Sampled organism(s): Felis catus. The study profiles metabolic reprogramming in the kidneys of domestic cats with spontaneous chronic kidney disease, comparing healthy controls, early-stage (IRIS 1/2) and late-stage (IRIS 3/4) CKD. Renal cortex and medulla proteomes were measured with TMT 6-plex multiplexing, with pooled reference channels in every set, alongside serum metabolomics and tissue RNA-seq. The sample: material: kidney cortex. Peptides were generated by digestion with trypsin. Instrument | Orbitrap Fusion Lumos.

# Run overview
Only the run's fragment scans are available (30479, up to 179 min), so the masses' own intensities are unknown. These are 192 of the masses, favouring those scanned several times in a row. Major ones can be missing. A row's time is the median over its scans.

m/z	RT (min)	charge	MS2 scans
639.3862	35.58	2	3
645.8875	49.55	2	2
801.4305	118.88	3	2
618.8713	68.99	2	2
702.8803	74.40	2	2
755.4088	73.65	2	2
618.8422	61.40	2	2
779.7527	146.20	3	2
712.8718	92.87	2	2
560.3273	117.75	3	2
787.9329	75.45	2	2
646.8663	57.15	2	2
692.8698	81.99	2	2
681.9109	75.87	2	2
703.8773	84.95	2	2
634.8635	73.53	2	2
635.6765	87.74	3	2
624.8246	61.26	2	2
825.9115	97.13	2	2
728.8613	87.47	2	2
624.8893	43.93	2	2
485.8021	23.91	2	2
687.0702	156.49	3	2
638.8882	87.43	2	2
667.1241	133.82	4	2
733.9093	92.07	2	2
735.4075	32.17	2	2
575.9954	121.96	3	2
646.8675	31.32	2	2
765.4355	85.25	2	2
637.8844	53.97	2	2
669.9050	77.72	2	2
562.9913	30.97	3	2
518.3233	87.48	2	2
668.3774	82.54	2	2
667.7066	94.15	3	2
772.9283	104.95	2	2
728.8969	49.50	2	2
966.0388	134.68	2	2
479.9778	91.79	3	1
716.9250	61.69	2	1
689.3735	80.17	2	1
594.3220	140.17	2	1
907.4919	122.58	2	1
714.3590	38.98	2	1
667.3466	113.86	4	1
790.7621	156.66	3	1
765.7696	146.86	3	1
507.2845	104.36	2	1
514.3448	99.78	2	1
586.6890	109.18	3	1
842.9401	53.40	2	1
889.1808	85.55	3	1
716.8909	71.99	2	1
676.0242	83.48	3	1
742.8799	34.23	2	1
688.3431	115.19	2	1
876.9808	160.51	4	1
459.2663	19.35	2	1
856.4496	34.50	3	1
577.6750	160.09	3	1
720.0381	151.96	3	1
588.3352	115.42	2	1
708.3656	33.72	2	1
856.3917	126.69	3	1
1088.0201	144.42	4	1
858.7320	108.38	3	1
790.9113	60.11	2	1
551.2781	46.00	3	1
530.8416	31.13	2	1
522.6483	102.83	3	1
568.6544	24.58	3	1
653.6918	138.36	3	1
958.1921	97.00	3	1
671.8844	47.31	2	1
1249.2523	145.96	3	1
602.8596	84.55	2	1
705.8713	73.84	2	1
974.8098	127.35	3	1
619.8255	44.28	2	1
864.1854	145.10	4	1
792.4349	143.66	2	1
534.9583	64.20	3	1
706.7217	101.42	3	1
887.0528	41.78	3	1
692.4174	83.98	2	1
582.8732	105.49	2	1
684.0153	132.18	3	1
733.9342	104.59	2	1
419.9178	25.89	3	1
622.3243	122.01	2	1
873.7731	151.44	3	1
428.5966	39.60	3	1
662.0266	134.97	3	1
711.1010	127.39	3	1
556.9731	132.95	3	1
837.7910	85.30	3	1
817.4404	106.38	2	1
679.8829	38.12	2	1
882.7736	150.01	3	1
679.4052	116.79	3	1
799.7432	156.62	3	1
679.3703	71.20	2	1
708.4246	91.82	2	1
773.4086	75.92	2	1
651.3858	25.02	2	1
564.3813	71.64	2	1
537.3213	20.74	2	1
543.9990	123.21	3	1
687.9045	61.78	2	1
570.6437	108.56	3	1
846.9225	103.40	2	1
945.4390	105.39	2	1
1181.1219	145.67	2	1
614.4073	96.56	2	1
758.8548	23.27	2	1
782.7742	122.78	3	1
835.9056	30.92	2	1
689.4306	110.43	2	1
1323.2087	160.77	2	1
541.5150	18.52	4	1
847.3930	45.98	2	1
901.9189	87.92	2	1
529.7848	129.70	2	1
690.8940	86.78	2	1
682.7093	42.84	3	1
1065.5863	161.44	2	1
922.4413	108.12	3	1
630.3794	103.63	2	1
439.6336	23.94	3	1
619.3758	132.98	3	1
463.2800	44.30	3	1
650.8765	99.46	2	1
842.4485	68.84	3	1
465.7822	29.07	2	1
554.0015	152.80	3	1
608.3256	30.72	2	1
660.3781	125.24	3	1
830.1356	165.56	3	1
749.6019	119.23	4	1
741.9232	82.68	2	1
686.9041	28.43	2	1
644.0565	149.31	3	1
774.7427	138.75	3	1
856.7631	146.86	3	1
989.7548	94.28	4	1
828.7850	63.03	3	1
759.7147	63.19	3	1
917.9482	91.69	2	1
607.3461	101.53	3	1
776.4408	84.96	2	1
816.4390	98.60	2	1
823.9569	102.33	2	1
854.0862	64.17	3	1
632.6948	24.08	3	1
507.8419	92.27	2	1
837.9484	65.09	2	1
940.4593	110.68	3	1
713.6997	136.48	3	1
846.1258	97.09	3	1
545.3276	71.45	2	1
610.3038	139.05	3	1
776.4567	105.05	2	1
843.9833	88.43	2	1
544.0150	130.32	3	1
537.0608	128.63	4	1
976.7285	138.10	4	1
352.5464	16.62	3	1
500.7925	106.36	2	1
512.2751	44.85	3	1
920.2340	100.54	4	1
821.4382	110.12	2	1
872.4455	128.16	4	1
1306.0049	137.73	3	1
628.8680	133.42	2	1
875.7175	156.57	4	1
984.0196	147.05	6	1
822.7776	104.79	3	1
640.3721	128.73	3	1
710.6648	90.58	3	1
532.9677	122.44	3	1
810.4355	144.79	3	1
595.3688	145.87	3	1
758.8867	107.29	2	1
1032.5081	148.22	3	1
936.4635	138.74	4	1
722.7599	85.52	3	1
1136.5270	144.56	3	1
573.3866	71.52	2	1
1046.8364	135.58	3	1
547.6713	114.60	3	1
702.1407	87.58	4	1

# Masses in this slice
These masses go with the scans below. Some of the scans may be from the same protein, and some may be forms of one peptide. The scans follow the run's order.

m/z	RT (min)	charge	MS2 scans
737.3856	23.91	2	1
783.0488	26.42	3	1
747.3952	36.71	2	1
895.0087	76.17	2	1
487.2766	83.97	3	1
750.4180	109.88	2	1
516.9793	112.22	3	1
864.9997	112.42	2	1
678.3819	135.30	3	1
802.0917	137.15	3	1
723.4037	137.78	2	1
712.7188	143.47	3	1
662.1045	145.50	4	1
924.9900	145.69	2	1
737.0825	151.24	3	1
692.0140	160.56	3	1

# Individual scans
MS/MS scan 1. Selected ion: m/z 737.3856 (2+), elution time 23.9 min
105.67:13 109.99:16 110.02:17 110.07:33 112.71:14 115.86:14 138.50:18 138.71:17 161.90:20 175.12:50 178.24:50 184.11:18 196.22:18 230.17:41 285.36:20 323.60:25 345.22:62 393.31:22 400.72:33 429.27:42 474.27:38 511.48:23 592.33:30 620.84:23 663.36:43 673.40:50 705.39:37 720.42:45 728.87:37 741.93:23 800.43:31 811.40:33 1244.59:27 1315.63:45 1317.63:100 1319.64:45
Marked peaks: y1+ +R at 175.12; y3+ +GI at 345.22; y4+ +E at 474.27; y7+ +HAE at 811.40; b3+ +[+229.1629]-GAA at 429.27; b4+ +Y at 592.33; b5+ +A at 663.36; b6+ +H at 800.43; b6++ at 400.72; p-NH3++ at 728.87; imm(H) at 110.07; intact tag at 230.17
Plausible peptides:
- [+229.1629]-GAAYAHAEEGIR: 0.99
From: 2-hydroxyacyl-CoA lyase (HACL1, A0ABI7ZXF7)

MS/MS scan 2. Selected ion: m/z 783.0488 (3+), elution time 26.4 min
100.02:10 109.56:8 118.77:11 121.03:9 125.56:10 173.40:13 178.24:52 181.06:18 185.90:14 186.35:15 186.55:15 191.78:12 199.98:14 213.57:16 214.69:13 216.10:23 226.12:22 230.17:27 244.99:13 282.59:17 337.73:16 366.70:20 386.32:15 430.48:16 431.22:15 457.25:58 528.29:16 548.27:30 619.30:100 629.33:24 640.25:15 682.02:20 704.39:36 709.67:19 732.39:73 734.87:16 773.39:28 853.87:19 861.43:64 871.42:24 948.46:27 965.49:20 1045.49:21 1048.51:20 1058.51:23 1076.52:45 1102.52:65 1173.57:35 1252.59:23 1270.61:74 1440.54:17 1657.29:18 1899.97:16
Marked peaks: y4+ at 457.25; y5+ +A at 528.29; y6+ +T at 629.33; y8+ +GS at 773.39; y11+ +GSQ at 1045.49; y12+ +G at 1102.52; y14+ +PA at 1270.61; b3+ +[+229.1629]-ASC[+57.0215] at 548.27; b4+ +A at 619.30; b5+ +L at 732.39; b6+ +E at 861.43; b7+ +S at 948.46; b8+ +Q at 1076.52; b9+ +P at 1173.57; y14-H2O+ at 1252.59; b8-H2O+ at 1058.51; a5+ at 704.39; int(SQ) at 216.10; int(QP) at 226.12; intact tag at 230.17
Plausible peptides:
- [+229.1629]-ASC[+57.0215]ALESQPAGGSQGSTAPQGR as its M+1 isotope: 0.99
From: A-kinase anchor protein 2 C-terminal domain-containing protein (PALM2AKAP2, A0ABI7WIE6)

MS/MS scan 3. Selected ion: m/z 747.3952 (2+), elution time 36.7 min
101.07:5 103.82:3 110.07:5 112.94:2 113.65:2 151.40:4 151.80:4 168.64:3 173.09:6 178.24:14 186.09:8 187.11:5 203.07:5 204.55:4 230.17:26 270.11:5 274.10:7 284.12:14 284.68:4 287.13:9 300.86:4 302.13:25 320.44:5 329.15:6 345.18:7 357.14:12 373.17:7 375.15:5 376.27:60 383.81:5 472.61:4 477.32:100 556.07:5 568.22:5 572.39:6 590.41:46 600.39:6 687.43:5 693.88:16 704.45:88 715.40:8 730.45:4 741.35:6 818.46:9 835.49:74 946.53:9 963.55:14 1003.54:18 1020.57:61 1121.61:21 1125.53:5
Marked peaks: y1+ +K[+229.1629] at 376.27; y2+ +T at 477.32; y3+ +L at 590.41; y4+ +N at 704.45; y5+ +M at 835.49; y6+ +Q at 963.55; y7+ +G at 1020.57; y8+ +T at 1121.61; b2+ +VS at 187.11; b3+ +D at 302.13; b4+ +A at 373.17; y3-H2O+ at 572.39; y4-NH3+ at 687.43; y5-NH3+ at 818.46; y6-NH3+ at 946.53; y7-NH3+ at 1003.54; b3-H2O+ at 284.12; a4+ at 345.18; int(AT) at 173.09; int(GQ) at 186.09; int(SD) at 203.07; int(SDA) at 274.10; int(TGQ) at 287.13; int(SDAT) at 375.15; imm(Q) at 101.07; intact tag at 230.17
Plausible peptides:
- VSDATGQMNLTK[+229.1629]: 0.99
From: Gelsolin-like domain-containing protein (CAPG, A0ABI7W0S4)

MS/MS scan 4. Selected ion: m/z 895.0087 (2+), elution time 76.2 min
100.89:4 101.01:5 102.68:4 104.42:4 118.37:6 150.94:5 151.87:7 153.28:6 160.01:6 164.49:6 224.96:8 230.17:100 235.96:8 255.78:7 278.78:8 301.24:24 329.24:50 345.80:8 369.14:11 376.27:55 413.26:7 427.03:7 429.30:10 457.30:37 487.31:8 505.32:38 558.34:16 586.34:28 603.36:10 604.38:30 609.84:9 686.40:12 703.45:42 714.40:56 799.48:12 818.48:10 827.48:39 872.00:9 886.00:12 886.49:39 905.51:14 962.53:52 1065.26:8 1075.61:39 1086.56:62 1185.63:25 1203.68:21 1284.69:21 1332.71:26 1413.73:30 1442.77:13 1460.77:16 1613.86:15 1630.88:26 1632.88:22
Marked peaks: y1+ +K[+229.1629] at 376.27; y2+ +E at 505.32; y3+ +V at 604.38; y4+ +V at 703.45; y5+ +D at 818.48; y6+ +S at 905.51; y7+ +G at 962.53; y8+ +L at 1075.61; y9+ +Q at 1203.68; y10+ +E at 1332.71; y11+ +Q at 1460.77; b1+ +[+229.1629]-V at 329.24; b2+ +Q at 457.30; b3+ +E at 586.34; b4+ +Q at 714.40; b5+ +L at 827.48; b8+ +GSD at 1086.56; b9+ +V at 1185.63; b10+ +V at 1284.69; b11+ +E at 1413.73; y2-H2O+ at 487.31; y11-H2O+ at 1442.77; a1+ at 301.24; a2+ at 429.30; a3+ at 558.34; a4+ at 686.40; a5+ at 799.48; p-H2O++ at 886.00; p-NH3++ at 886.49; intact tag at 230.17
Plausible peptides:
- [+229.1629]-VQEQLGSDVVEK[+229.1629]: 0.99
From: Phosphomannomutase (PMM2, A0ABI7WP65)

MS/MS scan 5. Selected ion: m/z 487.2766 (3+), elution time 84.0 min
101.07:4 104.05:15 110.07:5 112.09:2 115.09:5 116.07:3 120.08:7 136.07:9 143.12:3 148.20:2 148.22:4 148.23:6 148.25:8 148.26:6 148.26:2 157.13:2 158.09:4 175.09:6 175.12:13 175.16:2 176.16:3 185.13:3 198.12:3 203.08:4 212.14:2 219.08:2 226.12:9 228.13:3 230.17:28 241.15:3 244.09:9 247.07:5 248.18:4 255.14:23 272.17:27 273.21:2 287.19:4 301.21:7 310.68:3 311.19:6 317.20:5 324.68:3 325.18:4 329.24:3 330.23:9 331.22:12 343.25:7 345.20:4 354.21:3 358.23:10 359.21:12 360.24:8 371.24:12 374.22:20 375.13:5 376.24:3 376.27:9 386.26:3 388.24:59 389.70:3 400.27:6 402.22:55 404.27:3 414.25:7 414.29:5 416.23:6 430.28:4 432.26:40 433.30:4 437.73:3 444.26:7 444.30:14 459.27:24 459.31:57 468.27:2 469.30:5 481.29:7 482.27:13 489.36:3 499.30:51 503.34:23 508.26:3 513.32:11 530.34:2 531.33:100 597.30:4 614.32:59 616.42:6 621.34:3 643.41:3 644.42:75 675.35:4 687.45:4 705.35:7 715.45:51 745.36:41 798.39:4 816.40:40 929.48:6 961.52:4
Marked peaks: y1+ +R at 175.12; y2+ +P at 272.17; y3+ +V at 371.24; y4+ +Q at 499.30; y5+ +D at 614.32; y6+ +M at 745.36; y7+ +A at 816.40; y8+ +L at 929.48; b1+ +[+229.1629]-T at 331.22; b2+ +T at 432.26; b3+ +V at 531.33; b4+ +L at 644.42; b5+ +A at 715.45; b7+ +MD at 961.52; y1-NH3+ at 158.09; y2-NH3+ at 255.14; y3-NH3+ at 354.21; y4-H2O+ at 481.29; y4-NH3+ at 482.27; y5-NH3+ at 597.30; y7-H2O+ at 798.39; b2-H2O+ at 414.25; b3-H2O+ at 513.32; a2+ at 404.27; a3+ at 503.34; a4+ at 616.42; a5+ at 687.45; int(LA-CO) at 157.13; int(AM-CO) at 175.09; int(LA) at 185.13; int(AM) at 203.08; int(MD-CO) at 219.08; int(QV) at 228.13; int(DQ) at 244.09; int(MD) at 247.07; int(QVP) at 325.18; int(MDQ) at 375.13; imm(Q) at 101.07; imm(M) at 104.05; imm(R-NH3) at 112.09; intact tag at 230.17
Plausible peptides:
- [+229.1629]-TTVLAMDQVPR: 0.99
From: proton-translocating NAD(P)(+) transhydrogenase (NNT, A0ABI7ZK95)

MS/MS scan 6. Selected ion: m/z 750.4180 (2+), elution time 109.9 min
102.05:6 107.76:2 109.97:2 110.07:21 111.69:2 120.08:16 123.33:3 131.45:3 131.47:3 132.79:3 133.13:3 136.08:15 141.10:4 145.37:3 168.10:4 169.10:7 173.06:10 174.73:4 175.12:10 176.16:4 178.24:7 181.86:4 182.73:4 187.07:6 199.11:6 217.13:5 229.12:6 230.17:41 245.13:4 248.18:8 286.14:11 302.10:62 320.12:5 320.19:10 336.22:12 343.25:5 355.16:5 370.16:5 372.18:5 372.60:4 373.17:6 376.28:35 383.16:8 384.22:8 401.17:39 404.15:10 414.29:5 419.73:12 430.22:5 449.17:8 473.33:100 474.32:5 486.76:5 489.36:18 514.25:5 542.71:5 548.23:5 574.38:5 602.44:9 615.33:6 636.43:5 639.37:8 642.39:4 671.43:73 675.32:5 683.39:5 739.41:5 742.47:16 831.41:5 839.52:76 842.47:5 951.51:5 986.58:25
Marked peaks: y1+ +K[+229.1629] at 376.28; y2+ +P at 473.33; y3+ +T at 574.38; y4+ +P at 671.43; y5+ +A at 742.47; y6+ +P at 839.52; y7+ +F at 986.58; b2+ +DG at 173.06; b3+ +E at 302.10; b4+ +V at 401.17; b5+ +I at 514.25; b4-H2O+ at 383.16; a4+ at 373.17; int(PA-CO) at 141.10; int(PA) at 169.10; int(GE) at 187.07; int(PT) at 199.11; int(FP-CO) at 217.13; int(EV) at 229.12; int(FP) at 245.13; int(GEV) at 286.14; imm(E) at 102.05; imm(F) at 120.08; intact tag at 230.17
Plausible peptides:
- DGEVIFPAPTPK[+229.1629]: 0.99
From: proton-translocating NAD(P)(+) transhydrogenase (NNT, A0ABI7ZK95)

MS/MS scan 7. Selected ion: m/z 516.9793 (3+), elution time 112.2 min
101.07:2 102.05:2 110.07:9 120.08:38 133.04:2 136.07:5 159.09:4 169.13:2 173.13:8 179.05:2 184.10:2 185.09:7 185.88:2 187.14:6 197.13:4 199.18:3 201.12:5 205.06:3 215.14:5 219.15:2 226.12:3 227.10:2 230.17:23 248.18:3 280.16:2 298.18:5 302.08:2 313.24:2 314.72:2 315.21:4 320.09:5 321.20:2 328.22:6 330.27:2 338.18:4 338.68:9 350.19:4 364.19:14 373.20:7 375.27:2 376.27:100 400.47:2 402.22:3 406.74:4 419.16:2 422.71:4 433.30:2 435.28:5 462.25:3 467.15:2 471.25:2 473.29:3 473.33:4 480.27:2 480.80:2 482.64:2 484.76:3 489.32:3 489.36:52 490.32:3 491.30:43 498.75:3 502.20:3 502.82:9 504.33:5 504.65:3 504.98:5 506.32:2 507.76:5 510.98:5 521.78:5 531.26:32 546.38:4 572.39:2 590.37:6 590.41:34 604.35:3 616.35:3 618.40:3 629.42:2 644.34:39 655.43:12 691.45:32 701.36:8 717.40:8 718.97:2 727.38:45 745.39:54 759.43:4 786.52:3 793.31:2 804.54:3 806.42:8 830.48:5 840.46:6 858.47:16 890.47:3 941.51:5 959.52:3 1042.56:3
Marked peaks: y1+ +K[+229.1629] at 376.27; y2+ +L at 489.36; y3+ +T at 590.41; y4+ +T at 691.45; y5+ +L at 804.54; b2+ +[+229.1629]-DG at 402.22; b3+ +E at 531.26; b4+ +L at 644.34; b5+ +T at 745.39; b6+ +L at 858.47; b7+ +T at 959.52; y3-H2O+ at 572.39; y5-H2O+ at 786.52; b5-H2O+ at 727.38; b6-H2O+ at 840.46; b7-H2O+ at 941.51; b8-H2O+ at 1042.56; a4+ at 616.35; a5+ at 717.40; a6+ at 830.48; int(LT-CO) at 187.14; int(LT-H2O) at 197.13; int(LT) at 215.14; imm(E) at 102.05; intact tag at 230.17
Plausible peptides:
- [+229.1629]-DGELTLTTLK[+229.1629]: 0.99
From: A-kinase anchor protein 2 C-terminal domain-containing protein (PALM2AKAP2, A0ABI7WIE6)

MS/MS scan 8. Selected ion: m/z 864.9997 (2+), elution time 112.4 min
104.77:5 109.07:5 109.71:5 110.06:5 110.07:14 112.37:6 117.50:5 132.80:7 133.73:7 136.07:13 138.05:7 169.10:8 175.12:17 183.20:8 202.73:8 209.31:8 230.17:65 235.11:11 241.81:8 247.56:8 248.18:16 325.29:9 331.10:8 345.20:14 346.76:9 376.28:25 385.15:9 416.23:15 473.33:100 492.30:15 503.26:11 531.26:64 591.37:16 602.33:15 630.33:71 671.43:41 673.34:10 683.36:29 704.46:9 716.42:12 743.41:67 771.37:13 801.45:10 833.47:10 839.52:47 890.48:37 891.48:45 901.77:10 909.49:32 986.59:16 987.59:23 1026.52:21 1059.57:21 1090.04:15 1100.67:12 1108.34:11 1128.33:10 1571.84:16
Against scan 6, the neutral mass is about 229.16 Da heavier. Recurring here: scan 6's y1+, y2+, y4+, y6+ and y7+. Shifted by that mass: scan 6's b3+ to 531.26, b4+ to 630.33, b5+ to 743.41.
Marked peaks: y1+ +K[+229.1629] at 376.28; y2+ +P at 473.33; y4+ +PT at 671.43; y6+ +PA at 839.52; y7+ +F at 986.59; b1+ +[+229.1629]-D at 345.20; b3+ +GE at 531.26; b4+ +V at 630.33; b5+ +I at 743.41; b6+ +F at 890.48; a3+ at 503.26; a4+ at 602.33; int(PA) at 169.10; intact tag at 230.17
Plausible peptides:
- [+229.1629]-DGEVIFPAPTPK[+229.1629]: 0.99
From: proton-translocating NAD(P)(+) transhydrogenase (NNT, A0ABI7ZK95)

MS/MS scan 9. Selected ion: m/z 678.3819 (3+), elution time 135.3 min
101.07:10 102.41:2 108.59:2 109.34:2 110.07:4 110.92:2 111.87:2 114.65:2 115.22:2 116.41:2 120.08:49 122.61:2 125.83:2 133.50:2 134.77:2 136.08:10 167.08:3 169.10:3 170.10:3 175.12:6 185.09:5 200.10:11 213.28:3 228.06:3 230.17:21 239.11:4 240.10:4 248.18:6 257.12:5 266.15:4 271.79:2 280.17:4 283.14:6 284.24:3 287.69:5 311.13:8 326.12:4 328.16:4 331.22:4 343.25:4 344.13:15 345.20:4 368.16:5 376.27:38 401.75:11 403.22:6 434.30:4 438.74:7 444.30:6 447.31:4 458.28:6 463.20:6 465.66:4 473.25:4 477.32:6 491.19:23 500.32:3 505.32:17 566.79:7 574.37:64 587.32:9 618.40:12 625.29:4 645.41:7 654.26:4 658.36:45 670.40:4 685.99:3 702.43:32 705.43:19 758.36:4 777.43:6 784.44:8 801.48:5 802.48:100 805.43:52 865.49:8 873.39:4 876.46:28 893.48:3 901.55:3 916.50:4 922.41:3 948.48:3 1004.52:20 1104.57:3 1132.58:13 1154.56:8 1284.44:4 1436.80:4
Marked peaks: y1+ +K[+229.1629] at 376.27; y2+ +E at 505.32; y3+ +L at 618.40; y4+ +S at 705.43; y5+ +P at 802.48; y5++ at 401.75; y6+ +V at 901.55; b1+ +[+229.1629]-L at 343.25; b2+ +D at 458.28; b3+ +E at 587.32; b4+ +A at 658.36; b5+ +F at 805.43; b6+ +A at 876.46; b7+ +Q at 1004.52; b8+ +Q at 1132.58; a5+ at 777.43; int(PS-H2O) at 167.08; int(PS) at 185.09; int(AQ) at 200.10; int(QQ) at 257.12; int(AQQ) at 328.16; imm(Q) at 101.07; imm(F) at 120.08; intact tag at 230.17
Plausible peptides:
- [+229.1629]-LDEAFAQQVPSLEK[+229.1629]: 0.99
From: Deoxyribonuclease-2-alpha (DNASE2, A0ABI8ARS7)

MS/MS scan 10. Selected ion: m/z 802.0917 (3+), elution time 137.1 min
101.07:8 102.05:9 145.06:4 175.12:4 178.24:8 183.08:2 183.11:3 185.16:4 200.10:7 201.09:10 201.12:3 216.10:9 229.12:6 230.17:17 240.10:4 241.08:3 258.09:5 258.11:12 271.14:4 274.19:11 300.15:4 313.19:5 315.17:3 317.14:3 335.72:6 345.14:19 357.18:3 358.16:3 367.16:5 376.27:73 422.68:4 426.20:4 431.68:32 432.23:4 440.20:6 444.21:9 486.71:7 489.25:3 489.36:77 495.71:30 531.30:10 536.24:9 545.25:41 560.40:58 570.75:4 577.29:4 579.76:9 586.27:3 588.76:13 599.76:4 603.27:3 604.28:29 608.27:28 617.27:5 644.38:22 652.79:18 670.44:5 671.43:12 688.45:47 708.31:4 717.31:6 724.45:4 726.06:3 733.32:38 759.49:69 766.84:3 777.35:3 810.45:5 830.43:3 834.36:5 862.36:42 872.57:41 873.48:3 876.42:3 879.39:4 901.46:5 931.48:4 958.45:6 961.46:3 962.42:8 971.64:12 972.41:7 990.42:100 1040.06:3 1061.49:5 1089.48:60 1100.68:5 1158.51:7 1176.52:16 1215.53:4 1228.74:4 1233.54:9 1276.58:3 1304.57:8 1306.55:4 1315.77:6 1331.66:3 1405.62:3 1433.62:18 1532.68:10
Marked peaks: y1+ +K[+229.1629] at 376.27; y2+ +L at 489.36; y3+ +A at 560.40; y4+ +Q at 688.45; y5+ +A at 759.49; y6+ +I at 872.57; y7+ +V at 971.64; y8+ +E at 1100.68; y10+ +GA at 1228.74; y11+ +S at 1315.77; b2+ +[+229.1629]-SD at 432.23; b3+ +G at 489.25; b4+ +D at 604.28; b5+ +E at 733.32; b6+ +E at 862.36; b7+ +Q at 990.42; b8+ +V at 1089.48; b9+ +S at 1176.52; b10+ +G at 1233.54; b11+ +A at 1304.57; b12+ +E at 1433.62; b13+ +V at 1532.68; y4-H2O+ at 670.44; y4-NH3+ at 671.43; b4-H2O+ at 586.27; b7-H2O+ at 972.41; b9-H2O+ at 1158.51; b10-H2O+ at 1215.53; a6+ at 834.36; a7+ at 962.42; a8+ at 1061.49; a11+ at 1276.58; a12+ at 1405.62; int(SG) at 145.06; int(AE-H2O) at 183.08; int(AQ) at 200.10; int(AE) at 201.09; int(EV-CO) at 201.12; int(SGA) at 216.10; int(EV) at 229.12; int(EQ-H2O) at 240.10; int(EQ) at 258.11; int(AQA) at 271.14; int(AEV) at 300.15; int(IAQ) at 313.19; int(QVS) at 315.17; int(SGAE) at 345.14; int(EQV) at 357.18; int(EQVS) at 444.21; imm(Q) at 101.07; imm(E) at 102.05; intact tag at 230.17
Plausible peptides:
- [+229.1629]-SDGDEEQVSGAEVIAQALK[+229.1629]: 0.99
From: 2-hydroxyacyl-CoA lyase (HACL1, A0ABI7ZXF7)

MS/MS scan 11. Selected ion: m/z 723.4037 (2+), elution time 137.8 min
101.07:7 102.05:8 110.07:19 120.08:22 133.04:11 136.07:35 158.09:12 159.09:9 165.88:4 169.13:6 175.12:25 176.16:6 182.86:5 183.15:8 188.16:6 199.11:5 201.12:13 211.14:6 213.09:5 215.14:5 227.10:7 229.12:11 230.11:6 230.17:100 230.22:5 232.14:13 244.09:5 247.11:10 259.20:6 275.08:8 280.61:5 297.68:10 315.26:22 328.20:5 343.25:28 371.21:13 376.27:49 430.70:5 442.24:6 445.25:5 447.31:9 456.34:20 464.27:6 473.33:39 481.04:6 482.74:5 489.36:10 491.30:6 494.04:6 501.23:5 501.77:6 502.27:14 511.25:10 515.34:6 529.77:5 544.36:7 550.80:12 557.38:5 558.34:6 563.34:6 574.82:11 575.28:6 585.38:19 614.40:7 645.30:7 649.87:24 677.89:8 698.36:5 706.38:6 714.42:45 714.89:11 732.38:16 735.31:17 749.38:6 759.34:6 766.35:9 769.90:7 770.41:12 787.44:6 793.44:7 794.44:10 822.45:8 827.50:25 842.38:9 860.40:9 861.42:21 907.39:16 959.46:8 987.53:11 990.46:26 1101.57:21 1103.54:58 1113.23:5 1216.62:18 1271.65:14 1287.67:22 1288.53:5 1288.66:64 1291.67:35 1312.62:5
Marked peaks: y1+ +R at 175.12; y2+ +G at 232.14; y6+ at 732.38; y7+ +E at 861.42; y8+ +E at 990.46; y9+ +L at 1103.54; b1+ +[+229.1629]-L at 343.25; b2+ +L at 456.34; b3+ +E at 585.38; b4+ +E at 714.42; b5+ +I at 827.50; b6+ +C[+57.0215] at 987.53; b7+ +N at 1101.57; y1-NH3+ at 158.09; y3-NH3+ at 328.20; a1+ at 315.26; a3+ at 557.38; p-NH3++ at 714.89; imm(E) at 102.05; imm(C(cam)) at 133.04; intact tag at 230.17
Plausible peptides:
- [+229.1629]-LLEEIC[+57.0215]NLGR: 0.99
From: HECT-type E3 ubiquitin transferase (HUWE1, A0ABI7WBH8)

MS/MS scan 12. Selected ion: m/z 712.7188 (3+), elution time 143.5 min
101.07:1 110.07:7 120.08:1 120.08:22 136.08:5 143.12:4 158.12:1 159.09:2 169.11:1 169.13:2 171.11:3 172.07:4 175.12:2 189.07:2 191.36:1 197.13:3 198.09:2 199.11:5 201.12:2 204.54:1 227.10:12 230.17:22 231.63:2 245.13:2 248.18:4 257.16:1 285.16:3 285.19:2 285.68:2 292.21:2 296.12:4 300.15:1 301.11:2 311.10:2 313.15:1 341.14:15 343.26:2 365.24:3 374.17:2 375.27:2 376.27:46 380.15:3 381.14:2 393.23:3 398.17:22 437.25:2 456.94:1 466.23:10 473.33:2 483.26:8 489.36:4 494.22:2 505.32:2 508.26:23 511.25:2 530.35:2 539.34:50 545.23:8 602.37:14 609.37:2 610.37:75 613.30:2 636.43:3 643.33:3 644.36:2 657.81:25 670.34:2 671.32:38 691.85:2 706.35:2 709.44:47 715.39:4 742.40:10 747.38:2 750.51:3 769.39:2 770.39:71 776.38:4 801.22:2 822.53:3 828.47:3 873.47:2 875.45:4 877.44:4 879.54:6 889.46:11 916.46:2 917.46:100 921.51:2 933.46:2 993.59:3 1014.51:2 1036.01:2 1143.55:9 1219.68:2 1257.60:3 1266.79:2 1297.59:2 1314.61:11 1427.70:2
Marked peaks: y1+ +K[+229.1629] at 376.27; y2+ +Y at 539.34; y3+ +A at 610.37; y4+ +V at 709.44; y5+ +L at 822.53; y6+ +G at 879.54; y7+ +N at 993.59; y9+ +PE at 1219.68; b1+ +[+229.1629]-Y at 393.23; b2+ +D at 508.26; b3+ +Y at 671.32; b4+ +V at 770.39; b5+ +F at 917.46; b6+ +P at 1014.51; b7+ +E at 1143.55; b8+ +N at 1257.60; b9+ +G at 1314.61; b10+ +L at 1427.70; b9-NH3+ at 1297.59; a1+ at 365.24; a3+ at 643.33; a4+ at 742.40; a5+ at 889.46; int(GL-CO) at 143.12; int(GL) at 171.11; int(NG) at 172.07; int(PE-CO) at 199.11; int(PE) at 227.10; int(FP) at 245.13; int(NGL) at 285.16; int(ENG) at 301.11; int(PEN) at 341.14; int(FPE) at 374.17; int(PENG) at 398.17; int(PENGL) at 511.25; imm(F) at 120.08; imm(Y) at 136.08; intact tag at 230.17
Plausible peptides:
- [+229.1629]-YDYVFPENGLVAYK[+229.1629]: 0.99
From: Phosphomannomutase (PMM2, A0ABI7WP65)

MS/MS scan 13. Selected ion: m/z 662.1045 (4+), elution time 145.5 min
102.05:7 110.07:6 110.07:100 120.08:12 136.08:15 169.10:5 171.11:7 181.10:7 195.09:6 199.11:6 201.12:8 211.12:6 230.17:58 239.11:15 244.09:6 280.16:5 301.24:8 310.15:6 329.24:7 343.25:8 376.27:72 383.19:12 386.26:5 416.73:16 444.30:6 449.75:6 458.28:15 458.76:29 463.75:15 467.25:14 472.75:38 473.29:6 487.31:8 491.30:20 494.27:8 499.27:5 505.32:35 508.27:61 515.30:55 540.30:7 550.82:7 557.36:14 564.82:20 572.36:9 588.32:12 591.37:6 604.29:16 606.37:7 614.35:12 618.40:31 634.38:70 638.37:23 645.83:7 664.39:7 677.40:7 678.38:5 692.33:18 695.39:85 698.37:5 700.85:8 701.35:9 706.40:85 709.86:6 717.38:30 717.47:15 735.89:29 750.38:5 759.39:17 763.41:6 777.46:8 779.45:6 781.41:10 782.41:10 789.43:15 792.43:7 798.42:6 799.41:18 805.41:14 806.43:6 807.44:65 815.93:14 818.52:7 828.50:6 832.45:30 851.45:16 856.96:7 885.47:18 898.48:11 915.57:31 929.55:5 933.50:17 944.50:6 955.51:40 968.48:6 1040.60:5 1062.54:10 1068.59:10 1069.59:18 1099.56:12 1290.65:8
Marked peaks: y1+ +K[+229.1629] at 376.27; y2+ +D at 491.30; y3+ +F at 638.37; y4+ +G at 695.39; y5+ +H at 832.45; y5++ at 416.73; y6+ +T at 933.50; y6++ at 467.25; y7+ +E at 1062.54; y8++ +L at 588.32; y9+ +D at 1290.65; y9++ at 645.83; y10++ +Q at 709.86; y11++ +V at 759.39; y12++ +L at 815.93; y13++ +A at 851.45; b1+ +[+229.1629]-L at 343.25; b2+ +T at 444.30; b3+ +F at 591.37; b4+ +D at 706.40; b5+ +T at 807.44; b6+ +H at 944.50; b6++ at 472.75; b7++ +A at 508.27; b8++ +L at 564.82; b9++ +V at 614.35; b10++ +Q at 678.38; b11++ +D at 735.89; b12++ +L at 792.43; b13++ +E at 856.96; y2-H2O+ at 473.29; y10-H2O++ at 700.85; y10-NH3++ at 701.35; y11-H2O++ at 750.38; b5-H2O+ at 789.43; b6-H2O++ at 463.75; b7-H2O++ at 499.27; b14-H2O++ at 898.48; a5+ at 779.45; int(HG) at 195.09; int(TH-CO) at 211.12; int(TH) at 239.11; int(QD) at 244.09; int(THA) at 310.15; imm(E) at 102.05; imm(H) at 110.07; imm(F) at 120.08; intact tag at 230.17
Plausible peptides:
- [+229.1629]-LTFDTHALVQDLETHGFDK[+229.1629]: 0.99
From: Coiled-coil domain containing 90B (CCDC90B, A0ABI7ZD83)

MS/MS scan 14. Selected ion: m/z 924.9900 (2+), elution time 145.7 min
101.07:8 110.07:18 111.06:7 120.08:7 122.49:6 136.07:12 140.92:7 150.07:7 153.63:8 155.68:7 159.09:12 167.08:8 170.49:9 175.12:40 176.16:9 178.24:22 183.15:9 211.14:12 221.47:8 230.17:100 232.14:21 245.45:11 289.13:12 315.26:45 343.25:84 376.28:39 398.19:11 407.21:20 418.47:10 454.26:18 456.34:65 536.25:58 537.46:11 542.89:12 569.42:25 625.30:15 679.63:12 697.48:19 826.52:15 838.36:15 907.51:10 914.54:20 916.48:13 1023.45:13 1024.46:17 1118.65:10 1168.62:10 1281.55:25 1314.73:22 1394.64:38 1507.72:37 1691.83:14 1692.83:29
Marked peaks: y1+ +R at 175.12; y3+ +TM at 407.21; y4+ +E at 536.25; y8+ at 1023.45; b1+ +[+229.1629]-L at 343.25; b2+ +L at 456.34; b3+ +I at 569.42; b4+ +Q at 697.48; b5+ +E at 826.52; y2-NH3+ at 289.13; a1+ at 315.26; p-NH3++ at 916.48; imm(Q) at 101.07; imm(W) at 159.09; intact tag at 230.17; y8+ M+1 at 1024.46
Plausible peptides:
- [+229.1629]-LLIQESVWDETMR: 0.99
From: Aldehyde dehydrogenase family 16 member A1 (ALDH16A1, A0ABI7Z9S8)

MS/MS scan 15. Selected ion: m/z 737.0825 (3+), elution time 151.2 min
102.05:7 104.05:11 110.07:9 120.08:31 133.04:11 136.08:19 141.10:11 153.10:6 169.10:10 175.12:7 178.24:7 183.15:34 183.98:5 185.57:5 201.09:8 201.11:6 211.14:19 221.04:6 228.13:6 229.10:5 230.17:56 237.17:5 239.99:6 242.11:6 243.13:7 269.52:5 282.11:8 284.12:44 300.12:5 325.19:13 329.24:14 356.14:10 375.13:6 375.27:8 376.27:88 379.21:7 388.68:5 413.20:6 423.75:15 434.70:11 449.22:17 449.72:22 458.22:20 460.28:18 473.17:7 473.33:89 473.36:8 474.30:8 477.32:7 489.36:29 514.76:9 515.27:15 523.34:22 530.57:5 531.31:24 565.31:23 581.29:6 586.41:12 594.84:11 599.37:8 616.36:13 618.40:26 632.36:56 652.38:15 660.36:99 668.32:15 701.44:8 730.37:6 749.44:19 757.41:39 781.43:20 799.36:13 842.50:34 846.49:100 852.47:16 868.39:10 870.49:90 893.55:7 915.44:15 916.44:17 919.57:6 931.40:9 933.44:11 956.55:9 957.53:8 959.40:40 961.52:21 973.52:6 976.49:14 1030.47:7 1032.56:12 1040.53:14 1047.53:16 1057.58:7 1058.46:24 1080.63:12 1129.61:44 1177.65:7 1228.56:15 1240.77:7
Marked peaks: y1+ +K[+229.1629] at 376.27; y2+ +L at 489.36; y3+ +E at 618.40; y4+ +M at 749.44; y5+ +P at 846.49; y5++ at 423.75; y6+ +D at 961.52; y7+ +A at 1032.56; y8+ +P at 1129.61; y8++ at 565.31; b1+ +[+229.1629]-V at 329.24; b2+ +M at 460.28; b3+ +A at 531.31; b4+ +E at 660.36; b5+ +P at 757.41; b6+ +I at 870.49; b8+ +PL at 1080.63; a4+ at 632.36; a6+ at 842.50; int(PAD) at 284.12; int(DPME) at 473.17; imm(E) at 102.05; imm(M) at 104.05; intact tag at 230.17
Plausible peptides:
- [+229.1629]-VMAEPIPLPADPMELK[+229.1629]: 0.99
From: SURF1-like protein (SURF1, A0ABI7VTM7)
Likely co-fragmented peptide: [+229.1629]-YGMSMC[+57.0215]VLGMAEEFK[+229.1629]/3 at m/z 737.70, with y2+ at 523.34; b3+ at 581.29; y3+ at 652.38; b4+ at 668.32; y4+ at 781.43; b5+ at 799.36; b6+ at 959.40; y7+ at 1040.53; b7+ at 1058.46; b9+ at 1228.56

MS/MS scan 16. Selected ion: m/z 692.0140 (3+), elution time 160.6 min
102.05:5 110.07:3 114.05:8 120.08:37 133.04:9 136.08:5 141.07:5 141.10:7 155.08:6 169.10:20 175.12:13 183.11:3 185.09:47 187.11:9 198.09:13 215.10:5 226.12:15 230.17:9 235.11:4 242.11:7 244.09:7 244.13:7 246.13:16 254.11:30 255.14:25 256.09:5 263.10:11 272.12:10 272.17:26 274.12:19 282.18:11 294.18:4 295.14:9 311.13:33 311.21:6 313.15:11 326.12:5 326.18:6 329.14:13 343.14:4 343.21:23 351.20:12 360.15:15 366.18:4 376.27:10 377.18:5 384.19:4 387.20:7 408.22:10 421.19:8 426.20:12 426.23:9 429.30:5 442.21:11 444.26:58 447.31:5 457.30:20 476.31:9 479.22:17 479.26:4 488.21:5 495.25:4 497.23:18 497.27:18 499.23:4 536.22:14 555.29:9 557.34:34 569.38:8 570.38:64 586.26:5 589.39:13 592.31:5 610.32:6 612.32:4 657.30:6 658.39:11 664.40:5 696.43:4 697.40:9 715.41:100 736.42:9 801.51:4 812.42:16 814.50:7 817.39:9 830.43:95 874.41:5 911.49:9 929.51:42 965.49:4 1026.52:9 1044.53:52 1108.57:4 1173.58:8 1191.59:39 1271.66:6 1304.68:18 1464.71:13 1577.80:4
Marked peaks: y1+ +R at 175.12; y2+ +P at 272.17; y3+ +A at 343.21; y4+ +T at 444.26; y5+ +L at 557.34; y6+ +T at 658.39; y7+ +G at 715.41; y8+ +D at 830.43; y9+ +V at 929.51; y10+ +D at 1044.53; y11+ +F at 1191.59; y12+ +L at 1304.68; y13+ +C[+57.0215] at 1464.71; y14+ +L at 1577.80; b1+ +[+42.0106]-A at 114.05; b2+ +A at 185.09; b3+ +S at 272.12; b4+ +G at 329.14; b5+ +P at 426.20; b6+ +A at 497.23; b7+ +L at 610.32; y2-NH3+ at 255.14; y3-NH3+ at 326.18; y7-H2O+ at 697.40; y8-H2O+ at 812.42; y9-H2O+ at 911.49; y10-H2O+ at 1026.52; y11-H2O+ at 1173.58; b3-H2O+ at 254.11; b4-H2O+ at 311.13; b6-H2O+ at 479.22; b7-H2O+ at 592.31; a3+ at 244.13; int(PA-CO) at 141.10; int(GP) at 155.08; int(PA) at 169.10; int(DV-CO) at 187.11; int(DV) at 215.10; int(GPA) at 226.12; int(FD-CO) at 235.11; int(SGP) at 242.11; int(LC[+57.0215]-CO) at 246.13; int(FD) at 263.10; int(LC[+57.0215]) at 274.12; int(PAL) at 282.18; int(ASGP) at 313.15; int(LC[+57.0215]L) at 387.20; int(C[+57.0215]LF) at 421.19; int(PALC[+57.0215]) at 442.21; int(C[+57.0215]LFD) at 536.22; int(PALC[+57.0215]L) at 555.29; imm(F) at 120.08; imm(C(cam)) at 133.04
Plausible peptides:
- [+42.0106]-AASGPALC[+57.0215]LFDVDGTLTAPR: 0.99
From: Phosphomannomutase (PMM2, A0ABI7WP65)

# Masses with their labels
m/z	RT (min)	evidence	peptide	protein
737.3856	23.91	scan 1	[+229.1629]-GAAYAHAEEGIR	HACL1
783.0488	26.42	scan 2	[+229.1629]-ASC[+57.0215]ALESQPAGGSQGSTAPQGR as its M+1 isotope	PALM2AKAP2
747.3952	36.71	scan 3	VSDATGQMNLTK[+229.1629]	CAPG
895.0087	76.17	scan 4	[+229.1629]-VQEQLGSDVVEK[+229.1629]	PMM2
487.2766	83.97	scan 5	[+229.1629]-TTVLAMDQVPR	NNT
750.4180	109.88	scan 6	DGEVIFPAPTPK[+229.1629]	NNT
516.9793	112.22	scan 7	[+229.1629]-DGELTLTTLK[+229.1629]	PALM2AKAP2
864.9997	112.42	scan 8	[+229.1629]-DGEVIFPAPTPK[+229.1629]	NNT
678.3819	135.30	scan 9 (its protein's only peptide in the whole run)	[+229.1629]-LDEAFAQQVPSLEK[+229.1629]	DNASE2 (rests on one peptide)
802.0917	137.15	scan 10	[+229.1629]-SDGDEEQVSGAEVIAQALK[+229.1629]	HACL1
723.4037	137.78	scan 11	[+229.1629]-LLEEIC[+57.0215]NLGR	HUWE1
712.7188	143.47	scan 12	[+229.1629]-YDYVFPENGLVAYK[+229.1629]	PMM2
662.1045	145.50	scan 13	[+229.1629]-LTFDTHALVQDLETHGFDK[+229.1629]	CCDC90B
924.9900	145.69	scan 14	[+229.1629]-LLIQESVWDETMR	ALDH16A1
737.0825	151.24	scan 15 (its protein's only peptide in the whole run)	[+229.1629]-VMAEPIPLPADPMELK[+229.1629]	SURF1 (rests on one peptide)
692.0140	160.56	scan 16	[+42.0106]-AASGPALC[+57.0215]LFDVDGTLTAPR	PMM2

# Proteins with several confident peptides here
- Scans 1 and 10: 2 peptides of 2-hydroxyacyl-CoA lyase (HACL1, A0ABI7ZXF7). These scans cover residues 10-28 and 226-237 of its 626 residues.
- Scans 2 and 7: 2 peptides of A-kinase anchor protein 2 C-terminal domain-containing protein (PALM2AKAP2, A0ABI7WIE6). These scans cover residues 628-637 and 852-873 of its 1319 residues.
- Scans 4, 12 and 16: 3 peptides of Phosphomannomutase (PMM2, A0ABI7WP65). These scans cover residues 2-21 and 52-77 of its 246 residues.
- Scans 5, 6 and 8: 2 peptides of proton-translocating NAD(P)(+) transhydrogenase (NNT, A0ABI7ZK95). These scans cover residues 174-184 and 433-444 of its 1088 residues.